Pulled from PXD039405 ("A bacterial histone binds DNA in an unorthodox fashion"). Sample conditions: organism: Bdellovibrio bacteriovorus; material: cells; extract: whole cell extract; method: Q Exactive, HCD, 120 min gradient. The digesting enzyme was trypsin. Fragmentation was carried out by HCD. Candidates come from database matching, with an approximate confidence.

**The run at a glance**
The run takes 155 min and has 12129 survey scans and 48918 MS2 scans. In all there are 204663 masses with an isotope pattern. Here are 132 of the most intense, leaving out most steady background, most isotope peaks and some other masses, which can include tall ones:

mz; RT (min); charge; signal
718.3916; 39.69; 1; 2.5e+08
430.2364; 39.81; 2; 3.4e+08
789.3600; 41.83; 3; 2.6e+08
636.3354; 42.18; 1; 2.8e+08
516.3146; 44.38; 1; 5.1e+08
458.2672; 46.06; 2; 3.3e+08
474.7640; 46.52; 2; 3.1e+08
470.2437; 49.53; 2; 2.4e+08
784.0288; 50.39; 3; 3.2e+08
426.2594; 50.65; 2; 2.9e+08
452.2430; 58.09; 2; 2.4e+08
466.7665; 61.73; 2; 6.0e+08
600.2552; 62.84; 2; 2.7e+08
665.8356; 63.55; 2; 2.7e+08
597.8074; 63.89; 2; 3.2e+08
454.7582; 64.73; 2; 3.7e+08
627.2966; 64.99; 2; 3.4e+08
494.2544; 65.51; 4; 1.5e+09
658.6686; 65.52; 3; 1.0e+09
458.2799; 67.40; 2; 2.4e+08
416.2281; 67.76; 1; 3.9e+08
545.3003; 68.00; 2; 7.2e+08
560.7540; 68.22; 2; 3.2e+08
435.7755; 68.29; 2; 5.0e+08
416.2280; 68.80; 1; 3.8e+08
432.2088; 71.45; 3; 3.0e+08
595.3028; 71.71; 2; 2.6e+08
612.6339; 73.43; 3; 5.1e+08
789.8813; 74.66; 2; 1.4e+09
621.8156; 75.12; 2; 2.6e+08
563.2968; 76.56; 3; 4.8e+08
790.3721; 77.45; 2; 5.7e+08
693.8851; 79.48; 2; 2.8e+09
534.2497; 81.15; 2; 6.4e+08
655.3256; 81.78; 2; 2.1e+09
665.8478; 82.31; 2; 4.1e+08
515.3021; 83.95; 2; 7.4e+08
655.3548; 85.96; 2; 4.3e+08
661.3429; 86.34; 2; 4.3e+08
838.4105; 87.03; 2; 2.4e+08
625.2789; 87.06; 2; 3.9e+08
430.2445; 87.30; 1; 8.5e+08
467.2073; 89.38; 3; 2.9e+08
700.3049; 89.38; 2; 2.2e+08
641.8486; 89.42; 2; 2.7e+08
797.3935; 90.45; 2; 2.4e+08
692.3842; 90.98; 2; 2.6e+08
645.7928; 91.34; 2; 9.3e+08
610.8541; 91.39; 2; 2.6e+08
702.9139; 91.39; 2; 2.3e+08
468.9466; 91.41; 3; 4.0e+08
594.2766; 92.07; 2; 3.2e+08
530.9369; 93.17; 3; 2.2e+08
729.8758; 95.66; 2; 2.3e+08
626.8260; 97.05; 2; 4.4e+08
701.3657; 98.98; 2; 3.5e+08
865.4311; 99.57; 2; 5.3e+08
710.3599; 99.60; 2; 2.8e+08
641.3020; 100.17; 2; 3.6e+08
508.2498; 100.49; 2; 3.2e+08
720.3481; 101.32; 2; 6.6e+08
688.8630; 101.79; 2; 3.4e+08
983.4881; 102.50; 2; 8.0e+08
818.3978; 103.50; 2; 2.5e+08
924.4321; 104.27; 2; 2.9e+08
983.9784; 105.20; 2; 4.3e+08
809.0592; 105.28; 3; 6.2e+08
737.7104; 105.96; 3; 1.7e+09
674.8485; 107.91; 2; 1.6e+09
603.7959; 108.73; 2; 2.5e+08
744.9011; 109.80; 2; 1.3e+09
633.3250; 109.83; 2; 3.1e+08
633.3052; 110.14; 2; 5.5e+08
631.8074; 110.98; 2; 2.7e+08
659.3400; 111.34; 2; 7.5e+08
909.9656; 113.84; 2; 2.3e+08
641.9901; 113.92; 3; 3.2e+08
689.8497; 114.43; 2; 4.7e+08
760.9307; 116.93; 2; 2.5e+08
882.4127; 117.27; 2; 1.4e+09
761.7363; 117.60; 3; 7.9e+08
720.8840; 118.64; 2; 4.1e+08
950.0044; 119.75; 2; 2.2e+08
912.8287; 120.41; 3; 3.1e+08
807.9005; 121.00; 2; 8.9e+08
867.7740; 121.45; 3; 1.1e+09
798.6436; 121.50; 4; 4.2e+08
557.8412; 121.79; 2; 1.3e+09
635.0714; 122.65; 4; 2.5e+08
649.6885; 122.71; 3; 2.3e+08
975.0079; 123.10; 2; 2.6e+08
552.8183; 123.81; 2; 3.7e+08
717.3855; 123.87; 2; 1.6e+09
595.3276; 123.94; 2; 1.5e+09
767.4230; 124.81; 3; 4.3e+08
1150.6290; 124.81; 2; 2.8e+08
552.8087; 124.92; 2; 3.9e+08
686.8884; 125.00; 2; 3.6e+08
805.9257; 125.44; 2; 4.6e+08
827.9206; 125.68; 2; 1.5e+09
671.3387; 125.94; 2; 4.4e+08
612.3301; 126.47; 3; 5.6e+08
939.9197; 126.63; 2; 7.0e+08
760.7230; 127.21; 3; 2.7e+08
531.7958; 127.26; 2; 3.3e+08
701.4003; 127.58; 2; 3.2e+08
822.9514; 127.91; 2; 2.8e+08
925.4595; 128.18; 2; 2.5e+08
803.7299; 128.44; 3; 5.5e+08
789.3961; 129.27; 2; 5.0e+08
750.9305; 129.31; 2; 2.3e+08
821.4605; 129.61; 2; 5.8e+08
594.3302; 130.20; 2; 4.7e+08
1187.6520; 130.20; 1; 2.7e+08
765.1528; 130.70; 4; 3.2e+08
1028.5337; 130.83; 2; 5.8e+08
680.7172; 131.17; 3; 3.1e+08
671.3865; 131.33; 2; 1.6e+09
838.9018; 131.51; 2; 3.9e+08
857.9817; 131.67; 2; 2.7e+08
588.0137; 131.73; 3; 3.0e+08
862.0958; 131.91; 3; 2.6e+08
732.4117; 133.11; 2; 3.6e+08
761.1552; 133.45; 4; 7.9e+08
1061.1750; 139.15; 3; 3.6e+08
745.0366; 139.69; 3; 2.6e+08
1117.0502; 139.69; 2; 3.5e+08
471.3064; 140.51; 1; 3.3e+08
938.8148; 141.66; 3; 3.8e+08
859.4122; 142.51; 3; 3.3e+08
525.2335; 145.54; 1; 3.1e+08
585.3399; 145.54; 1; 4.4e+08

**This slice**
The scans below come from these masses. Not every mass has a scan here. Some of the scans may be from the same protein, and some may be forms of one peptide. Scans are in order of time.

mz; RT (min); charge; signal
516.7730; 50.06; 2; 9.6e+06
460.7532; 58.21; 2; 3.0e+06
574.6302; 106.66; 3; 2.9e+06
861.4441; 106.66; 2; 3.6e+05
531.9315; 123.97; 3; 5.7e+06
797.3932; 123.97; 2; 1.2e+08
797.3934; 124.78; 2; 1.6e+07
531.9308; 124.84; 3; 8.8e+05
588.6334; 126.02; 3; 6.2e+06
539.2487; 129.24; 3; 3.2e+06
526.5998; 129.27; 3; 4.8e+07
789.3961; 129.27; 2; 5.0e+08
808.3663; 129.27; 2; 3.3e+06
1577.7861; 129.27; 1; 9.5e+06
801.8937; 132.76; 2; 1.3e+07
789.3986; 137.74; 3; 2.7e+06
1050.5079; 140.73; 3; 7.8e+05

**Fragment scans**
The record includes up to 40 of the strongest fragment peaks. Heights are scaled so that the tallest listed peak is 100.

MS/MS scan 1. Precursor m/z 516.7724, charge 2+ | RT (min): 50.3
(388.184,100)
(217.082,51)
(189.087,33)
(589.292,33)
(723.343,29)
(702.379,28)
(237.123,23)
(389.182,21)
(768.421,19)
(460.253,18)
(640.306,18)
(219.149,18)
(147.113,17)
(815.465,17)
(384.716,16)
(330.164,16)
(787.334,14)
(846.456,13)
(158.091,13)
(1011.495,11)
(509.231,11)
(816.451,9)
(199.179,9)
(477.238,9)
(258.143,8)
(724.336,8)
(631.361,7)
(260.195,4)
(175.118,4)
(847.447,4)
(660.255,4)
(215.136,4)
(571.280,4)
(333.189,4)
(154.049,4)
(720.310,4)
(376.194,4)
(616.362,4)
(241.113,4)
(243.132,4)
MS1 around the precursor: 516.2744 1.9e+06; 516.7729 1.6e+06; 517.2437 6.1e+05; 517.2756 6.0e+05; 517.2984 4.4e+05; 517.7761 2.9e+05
Peptide call: TYHEELLK
Probability correct: 90%
Other contenders: SELLEANQK at M+1 (confidence 5%)
Fragment annotation for the first candidate: 147.113 y1 +K | 260.195 y2 +L | 631.361 y5 +EEL | 768.421 y6 +H | 384.716 y6^2 | 660.255 b5 | 376.194 y6-17^2 | 237.123 a2

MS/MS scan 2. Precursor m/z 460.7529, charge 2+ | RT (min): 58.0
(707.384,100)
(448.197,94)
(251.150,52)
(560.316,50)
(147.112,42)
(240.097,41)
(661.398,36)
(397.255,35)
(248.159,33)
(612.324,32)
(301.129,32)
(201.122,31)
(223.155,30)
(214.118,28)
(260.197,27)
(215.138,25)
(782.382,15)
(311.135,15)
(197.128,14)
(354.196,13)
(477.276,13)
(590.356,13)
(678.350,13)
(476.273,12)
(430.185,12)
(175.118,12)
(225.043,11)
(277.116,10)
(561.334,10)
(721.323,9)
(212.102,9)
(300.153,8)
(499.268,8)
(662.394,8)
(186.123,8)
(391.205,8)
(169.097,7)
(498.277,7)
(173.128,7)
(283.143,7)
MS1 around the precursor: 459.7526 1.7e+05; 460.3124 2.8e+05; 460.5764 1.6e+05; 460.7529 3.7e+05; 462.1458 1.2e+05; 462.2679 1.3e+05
Peptide call: GGVFYHLK
Probability correct: 99%
Fragment annotation: 147.112 y1 +K | 260.197 y2 +L | 397.255 y3 +H | 560.316 y4 +Y | 707.384 y5 +F | 354.196 y5^2 | 214.118 b3 +GGV | 186.123 a3 | 448.197 int FYH

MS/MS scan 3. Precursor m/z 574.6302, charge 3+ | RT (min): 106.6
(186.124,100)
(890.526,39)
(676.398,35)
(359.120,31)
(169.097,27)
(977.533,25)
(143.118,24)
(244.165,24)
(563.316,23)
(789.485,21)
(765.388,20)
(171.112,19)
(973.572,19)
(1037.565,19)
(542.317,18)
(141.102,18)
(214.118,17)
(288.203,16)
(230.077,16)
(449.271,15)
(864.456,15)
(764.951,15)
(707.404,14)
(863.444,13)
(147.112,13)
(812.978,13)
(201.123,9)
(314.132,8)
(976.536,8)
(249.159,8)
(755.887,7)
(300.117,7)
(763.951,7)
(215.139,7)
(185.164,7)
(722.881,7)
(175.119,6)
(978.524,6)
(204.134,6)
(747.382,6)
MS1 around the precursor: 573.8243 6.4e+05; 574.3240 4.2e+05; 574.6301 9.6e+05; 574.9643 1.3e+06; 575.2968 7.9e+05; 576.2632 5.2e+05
Peptide call: NVNDELM[Oxidation]TLLNSSKK
Probability correct: 99%
Fragment annotation: 147.112 y1 +K | 449.271 y4 +SSK | 563.316 y5 +N | 676.398 y6 +L | 789.485 y7 +L | 890.526 y8 +T | 1037.565 y9 +M[Oxidation] | 214.118 b2 +NV | 973.572 y9-64 | 186.124 a2 | 359.120 int NDE

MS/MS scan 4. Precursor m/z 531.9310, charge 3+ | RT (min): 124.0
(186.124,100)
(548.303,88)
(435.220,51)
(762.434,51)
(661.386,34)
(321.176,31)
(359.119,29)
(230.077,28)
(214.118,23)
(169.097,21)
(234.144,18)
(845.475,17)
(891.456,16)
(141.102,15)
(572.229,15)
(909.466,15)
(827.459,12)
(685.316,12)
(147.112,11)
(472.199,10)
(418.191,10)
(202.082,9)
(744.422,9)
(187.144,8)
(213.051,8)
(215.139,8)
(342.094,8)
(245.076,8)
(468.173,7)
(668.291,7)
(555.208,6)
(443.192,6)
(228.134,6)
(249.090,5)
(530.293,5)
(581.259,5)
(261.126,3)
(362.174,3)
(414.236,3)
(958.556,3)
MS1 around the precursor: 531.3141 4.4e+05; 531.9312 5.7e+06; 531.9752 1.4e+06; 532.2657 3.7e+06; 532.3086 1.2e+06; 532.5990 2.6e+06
Compared with scan 3, the neutral mass is about 128.10 Da lighter. Shared peaks include that scan's b2 and y1. Shifted by that mass: scan 3's y4 to 321.176 (y3 here), y5 to 435.220 (y4 here), y6 to 548.303 (y5 here), y7 to 661.386 (y6 here), y8 to 762.434 (y7 here).
Peptide call: NVNDELM[Oxidation]TLLNSSK
Probability correct: 99%
Fragment annotation: 147.112 y1 +K | 234.144 y2 +S | 321.176 y3 +S | 435.220 y4 +N | 548.303 y5 +L | 661.386 y6 +L | 762.434 y7 +T | 909.466 y8 +M[Oxidation] | 214.118 b2 +NV | 443.192 b4 +ND | 572.229 b5 +E | 685.316 b6 +L | 418.191 y4-17 | 530.293 y5-18 | 744.422 y7-18 | 845.475 y8-64 | 891.456 y8-18 | 958.556 y9-64 | 555.208 b5-17 | 668.291 b6-17 | 186.124 a2 | 187.144 int TL-28 | 202.082 int NS | 215.139 int TL | 228.134 int LN | 230.077 int ND | 245.076 int DE | 249.090 int M[Oxidation]T | 261.126 int LM[Oxidation] | 359.119 int NDE | 362.174 int LM[Oxidation]T

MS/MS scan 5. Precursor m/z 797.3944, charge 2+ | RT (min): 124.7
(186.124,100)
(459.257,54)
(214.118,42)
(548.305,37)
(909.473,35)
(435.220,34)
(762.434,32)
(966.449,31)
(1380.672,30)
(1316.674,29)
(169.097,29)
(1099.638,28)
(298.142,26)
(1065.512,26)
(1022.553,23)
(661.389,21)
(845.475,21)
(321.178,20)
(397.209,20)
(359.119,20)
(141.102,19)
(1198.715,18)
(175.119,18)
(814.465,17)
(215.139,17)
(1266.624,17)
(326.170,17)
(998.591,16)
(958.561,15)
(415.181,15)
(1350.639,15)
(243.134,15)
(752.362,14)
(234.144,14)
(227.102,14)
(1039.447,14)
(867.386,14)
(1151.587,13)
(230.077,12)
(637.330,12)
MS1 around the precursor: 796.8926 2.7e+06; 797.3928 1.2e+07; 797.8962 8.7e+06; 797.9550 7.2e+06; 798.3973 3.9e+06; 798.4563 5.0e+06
Same neutral mass as scan 4, at another charge. Recurring here: that scan's b2, y2, y3, y4, y5, y6, y7 and y8.
Peptide call: NVNDELM[Oxidation]TLLNSSK
Probability correct: 99%
Fragment annotation: 234.144 y2 +SK | 321.178 y3 +S | 435.220 y4 +N | 548.305 y5 +L | 661.389 y6 +L | 762.434 y7 +T | 909.473 y8 +M[Oxidation] | 1022.553 y9 +L | 1151.587 y10 +E | 1266.624 y11 +D | 1380.672 y12 +N | 214.118 b2 +NV | 845.475 y8-64 | 958.561 y9-64 | 1316.674 y12-64 | 186.124 a2 | 215.139 int TL | 230.077 int ND | 243.134 int EL | 359.119 int NDE
Looks chimeric with: APEVVTALIEIPAGSK/2 at m/z 797.96, with 169.097 b2 | 298.142 b3 | 397.209 b4 | 459.257 y5 | 814.465 y8 | 998.591 y10 | 1099.638 y11

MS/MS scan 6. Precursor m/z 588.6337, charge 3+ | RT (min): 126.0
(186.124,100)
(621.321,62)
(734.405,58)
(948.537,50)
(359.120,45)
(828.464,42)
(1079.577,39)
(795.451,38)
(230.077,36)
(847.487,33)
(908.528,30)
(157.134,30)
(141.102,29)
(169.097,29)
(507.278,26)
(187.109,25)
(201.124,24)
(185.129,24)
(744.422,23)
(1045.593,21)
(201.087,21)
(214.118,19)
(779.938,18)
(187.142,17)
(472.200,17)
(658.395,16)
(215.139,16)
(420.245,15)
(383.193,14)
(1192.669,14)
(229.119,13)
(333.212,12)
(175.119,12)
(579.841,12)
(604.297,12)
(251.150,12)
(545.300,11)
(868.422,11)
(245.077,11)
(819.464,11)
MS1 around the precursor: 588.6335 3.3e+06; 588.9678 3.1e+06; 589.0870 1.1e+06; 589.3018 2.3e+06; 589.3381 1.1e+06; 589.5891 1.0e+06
Peptide call: NVNDELMTLLNSSKK[Carboxymethyl]
Probability correct: 40%
Other contenders: NVNDELMTLLNSSK[Carboxymethyl]K (confidence 35%); none of these (confidence 25%)
Fragment annotation for the first candidate: 333.212 y2 +KK[Carboxymethyl] | 420.245 y3 +S | 507.278 y4 +S | 621.321 y5 +N | 734.405 y6 +L | 847.487 y7 +L | 948.537 y8 +T | 1079.577 y9 +M | 1192.669 y10 +L | 214.118 b2 +NV | 187.109 y1-18 | 604.297 y5-17 | 186.124 a2 | 187.142 int TL-28 | 215.139 int TL | 230.077 int ND | 245.077 int DE | 359.120 int NDE

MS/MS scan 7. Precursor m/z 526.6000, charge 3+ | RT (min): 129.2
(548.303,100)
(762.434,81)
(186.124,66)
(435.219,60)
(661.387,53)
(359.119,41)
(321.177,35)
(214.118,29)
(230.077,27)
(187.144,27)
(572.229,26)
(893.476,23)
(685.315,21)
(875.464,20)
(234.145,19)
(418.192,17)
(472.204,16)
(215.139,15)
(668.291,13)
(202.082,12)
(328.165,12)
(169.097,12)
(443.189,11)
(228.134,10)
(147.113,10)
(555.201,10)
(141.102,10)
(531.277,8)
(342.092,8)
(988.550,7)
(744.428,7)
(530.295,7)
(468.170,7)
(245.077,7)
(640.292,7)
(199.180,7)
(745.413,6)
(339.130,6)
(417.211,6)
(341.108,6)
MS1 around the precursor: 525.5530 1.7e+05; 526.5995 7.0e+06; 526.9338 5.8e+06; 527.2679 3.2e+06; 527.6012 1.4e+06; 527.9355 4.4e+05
Against scan 4, this peptide measures about 15.99 Da lighter. Recurring here: that scan's b6, y1, y2, y3, y4, y5, y6 and y7. Shifted by that mass: scan 4's y8 to 893.476.
Peptide call: NVNDELMTLLNSSK
Probability correct: 99%
Fragment annotation: 147.113 y1 +K | 234.145 y2 +S | 321.177 y3 +S | 435.219 y4 +N | 548.303 y5 +L | 661.387 y6 +L | 762.434 y7 +T | 893.476 y8 +M | 214.118 b2 +NV | 443.189 b4 +ND | 572.229 b5 +E | 685.315 b6 +L | 417.211 y4-18 | 418.192 y4-17 | 530.295 y5-18 | 531.277 y5-17 | 744.428 y7-18 | 745.413 y7-17 | 875.464 y8-18 | 988.550 y9-18 | 555.201 b5-17 | 668.291 b6-17 | 186.124 a2 | 187.144 int TL-28 | 202.082 int NS | 215.139 int TL | 228.134 int LN | 230.077 int ND | 245.077 int DE | 341.108 int NDE-18 | 359.119 int NDE | 472.204 int NDEL

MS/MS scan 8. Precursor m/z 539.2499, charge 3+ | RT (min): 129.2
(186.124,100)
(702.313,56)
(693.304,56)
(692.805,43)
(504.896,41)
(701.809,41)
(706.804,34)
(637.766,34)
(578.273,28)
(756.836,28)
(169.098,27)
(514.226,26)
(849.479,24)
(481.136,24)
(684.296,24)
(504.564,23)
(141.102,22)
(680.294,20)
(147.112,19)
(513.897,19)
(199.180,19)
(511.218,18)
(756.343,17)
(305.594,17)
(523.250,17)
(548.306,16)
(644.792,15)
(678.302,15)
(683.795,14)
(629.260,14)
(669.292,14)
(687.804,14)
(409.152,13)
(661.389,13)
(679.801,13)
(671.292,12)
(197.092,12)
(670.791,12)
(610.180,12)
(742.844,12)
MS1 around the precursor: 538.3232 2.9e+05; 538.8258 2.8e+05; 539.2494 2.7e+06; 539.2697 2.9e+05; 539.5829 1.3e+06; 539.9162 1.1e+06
Against scan 7, this peptide measures about 37.95 Da heavier. Recurring here: that scan's y1, y5 and y6. Moved by the same mass: scan 7's b4 to 481.136, b5 to 610.180.
Peptide call: NVNDELMTLLNSSK plus a calcium ion in place of two protons (+37.947 Da), site not determined
Probability correct: 90%
Fragment annotation: 147.112 y1 +K | 548.306 y5 | 661.389 y6 +L | 644.792 y11^2 | 701.809 y12^2 +N | 481.136 b4 | 610.180 b5 +E | 692.805 y12-18^2 | 693.304 y12-17^2 | 197.092 b2-17 | 186.124 a2 | 702.313 y12^2+i

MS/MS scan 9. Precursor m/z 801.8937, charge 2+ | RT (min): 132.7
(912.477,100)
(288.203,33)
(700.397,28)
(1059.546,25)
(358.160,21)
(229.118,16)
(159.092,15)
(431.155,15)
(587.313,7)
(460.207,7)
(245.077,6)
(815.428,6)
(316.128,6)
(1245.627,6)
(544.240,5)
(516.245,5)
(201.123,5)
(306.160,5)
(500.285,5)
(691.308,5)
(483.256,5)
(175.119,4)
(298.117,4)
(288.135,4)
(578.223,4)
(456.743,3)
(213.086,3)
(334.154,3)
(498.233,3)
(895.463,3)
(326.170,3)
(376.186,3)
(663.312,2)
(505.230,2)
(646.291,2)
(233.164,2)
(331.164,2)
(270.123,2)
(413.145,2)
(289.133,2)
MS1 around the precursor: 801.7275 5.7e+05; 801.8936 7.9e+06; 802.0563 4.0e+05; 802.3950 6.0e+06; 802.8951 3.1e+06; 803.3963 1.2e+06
Peptide call: IDEWFPDLSPDLR
Probability correct: 99%
Fragment annotation: 175.119 y1 +R | 288.203 y2 +L | 500.285 y4 +PD | 587.313 y5 +S | 700.397 y6 +L | 815.428 y7 +D | 912.477 y8 +P | 456.743 y8^2 | 1059.546 y9 +F | 1245.627 y10 +W | 229.118 b2 +ID | 358.160 b3 +E | 544.240 b4 +W | 691.308 b5 +F | 483.256 y4-17 | 201.123 a2 | 516.245 a4 | 663.312 a5 | 213.086 int PD | 245.077 int DE | 288.135 int EW-28 | 298.117 int EW-18 | 306.160 int WF-28 | 316.128 int EW | 326.170 int PDL | 334.154 int WF | 413.145 int DEW-18 | 431.155 int DEW | 578.223 int DEWF | 159.092 imm. W

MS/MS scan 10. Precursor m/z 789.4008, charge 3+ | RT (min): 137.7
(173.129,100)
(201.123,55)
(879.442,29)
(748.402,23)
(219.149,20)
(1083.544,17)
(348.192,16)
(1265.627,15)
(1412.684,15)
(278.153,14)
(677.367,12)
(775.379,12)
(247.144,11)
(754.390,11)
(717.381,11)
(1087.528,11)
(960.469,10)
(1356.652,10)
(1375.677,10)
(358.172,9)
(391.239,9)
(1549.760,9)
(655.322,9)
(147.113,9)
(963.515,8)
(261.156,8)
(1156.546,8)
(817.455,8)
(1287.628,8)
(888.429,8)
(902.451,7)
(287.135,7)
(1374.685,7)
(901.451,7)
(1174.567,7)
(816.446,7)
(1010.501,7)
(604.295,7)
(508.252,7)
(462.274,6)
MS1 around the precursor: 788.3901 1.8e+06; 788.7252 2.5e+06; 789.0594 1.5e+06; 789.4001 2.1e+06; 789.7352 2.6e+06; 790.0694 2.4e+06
Peptide call: TVFVADALHFADSIMASQAIMK
Probability correct: 99%
Fragment annotation: 147.113 y1 +K | 278.153 y2 +M | 391.239 y3 +I | 462.274 y4 +A | 677.367 y6 +SQ | 748.402 y7 +A | 879.442 y8 +M | 1265.627 y12 | 1412.684 y13 +F | 1549.760 y14 +H | 775.379 y14^2 | 960.469 y18^2 | 1083.544 y20^2 +FV | 201.123 b2 +TV | 348.192 b3 +F | 817.455 b8 | 1287.628 b12 | 1374.685 b13 +S | 1356.652 b13-18 | 173.129 a2 | 219.149 int VF-28 | 247.144 int VF | 287.135 int ASQ | 358.172 int ASQA | 1375.677 b13+i
Looks chimeric with: LPLWADM[Oxidation]TAADAQFVLDEVNK/3 at m/z 788.39, with 261.156 y2 | 604.295 y5 | 717.381 y6 | 816.446 y7 | 963.515 y8

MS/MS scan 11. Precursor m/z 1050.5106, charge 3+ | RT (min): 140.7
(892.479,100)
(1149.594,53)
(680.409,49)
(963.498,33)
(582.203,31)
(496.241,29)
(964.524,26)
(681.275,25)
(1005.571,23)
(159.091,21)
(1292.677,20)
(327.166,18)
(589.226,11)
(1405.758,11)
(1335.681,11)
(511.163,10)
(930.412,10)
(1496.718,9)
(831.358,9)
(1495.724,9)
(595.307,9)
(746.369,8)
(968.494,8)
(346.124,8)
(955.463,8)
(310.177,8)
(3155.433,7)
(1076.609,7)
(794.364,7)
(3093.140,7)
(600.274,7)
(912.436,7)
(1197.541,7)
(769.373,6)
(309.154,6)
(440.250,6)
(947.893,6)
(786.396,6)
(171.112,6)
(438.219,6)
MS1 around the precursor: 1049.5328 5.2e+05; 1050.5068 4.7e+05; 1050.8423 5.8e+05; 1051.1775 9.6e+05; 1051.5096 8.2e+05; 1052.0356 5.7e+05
Peptide call: SEEWGIEVGDIPTQLC[Carbamidomethyl]SVWAPSLVGEYK
Probability correct: 90%
Fragment annotation: 310.177 y2 +YK | 496.241 y4 +GE | 595.307 y5 +V | 892.479 y8 +PSL | 963.498 y9 +A | 1149.594 y10 +W | 1335.681 y12 +SV | 1495.724 y13 +C[Carbamidomethyl] | 346.124 b3 +SEE | 589.226 b5 +WG | 831.358 b7 +IE | 930.412 b8 +V | 1197.541 b11-18 | 171.112 int GI | 309.154 int PTQ-18 | 327.166 int PTQ | 440.250 int IPTQ | 159.091 imm. W | 1496.718 y13+i

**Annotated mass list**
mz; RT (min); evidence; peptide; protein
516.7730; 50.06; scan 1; TYHEELLK; rsmG3
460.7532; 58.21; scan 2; GGVFYHLK; rsmG3
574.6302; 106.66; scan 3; NVNDELM[Oxidation]TLLNSSKK; Iron-containing redox enzyme family protein (Q6MKD5)
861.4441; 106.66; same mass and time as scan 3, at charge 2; NVNDELM[Oxidation]TLLNSSKK; Iron-containing redox enzyme family protein (Q6MKD5)
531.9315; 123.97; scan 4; NVNDELM[Oxidation]TLLNSSK; Iron-containing redox enzyme family protein (Q6MKD5)
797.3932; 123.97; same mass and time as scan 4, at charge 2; NVNDELM[Oxidation]TLLNSSK; Iron-containing redox enzyme family protein (Q6MKD5)
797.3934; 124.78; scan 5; NVNDELM[Oxidation]TLLNSSK; Iron-containing redox enzyme family protein (Q6MKD5)
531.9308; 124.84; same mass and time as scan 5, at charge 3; NVNDELM[Oxidation]TLLNSSK; Iron-containing redox enzyme family protein (Q6MKD5)
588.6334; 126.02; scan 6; NVNDELMTLLNSSKK[Carboxymethyl] (only a guess); Iron-containing redox enzyme family protein (Q6MKD5), if the peptide is right
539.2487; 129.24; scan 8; NVNDELMTLLNSSK + a calcium ion in place of two protons (+37.947 Da) (site open); Iron-containing redox enzyme family protein (Q6MKD5)
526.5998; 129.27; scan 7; NVNDELMTLLNSSK; Iron-containing redox enzyme family protein (Q6MKD5)
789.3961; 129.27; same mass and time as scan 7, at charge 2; NVNDELMTLLNSSK; Iron-containing redox enzyme family protein (Q6MKD5)
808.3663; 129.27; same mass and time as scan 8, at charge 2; NVNDELMTLLNSSK plus a calcium ion in place of two protons (+37.947 Da), site not determined; Iron-containing redox enzyme family protein (Q6MKD5)
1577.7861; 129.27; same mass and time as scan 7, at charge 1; NVNDELMTLLNSSK; Iron-containing redox enzyme family protein (Q6MKD5)
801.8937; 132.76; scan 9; IDEWFPDLSPDLR; rsmG3
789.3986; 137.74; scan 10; TVFVADALHFADSIMASQAIMK; rsmG3
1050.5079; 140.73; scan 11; SEEWGIEVGDIPTQLC[Carbamidomethyl]SVWAPSLVGEYK; rsmG3

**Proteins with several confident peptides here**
- Scans 1, 2, 9, 10 and 11: 5 peptides of Ribosomal RNA small subunit methyltransferase G 3 (rsmG3, Q6MGL7). These scans cover residues 16-28, 33-40, 52-73 and 169-204 of its 221 residues.
- Scans 3, 4, 5, 7 and 8: 2 peptides of Iron-containing redox enzyme family protein (Bd2464, Q6MKD5). These scans cover residues 6-20 of its 215 residues. Scan 6 may belong here too.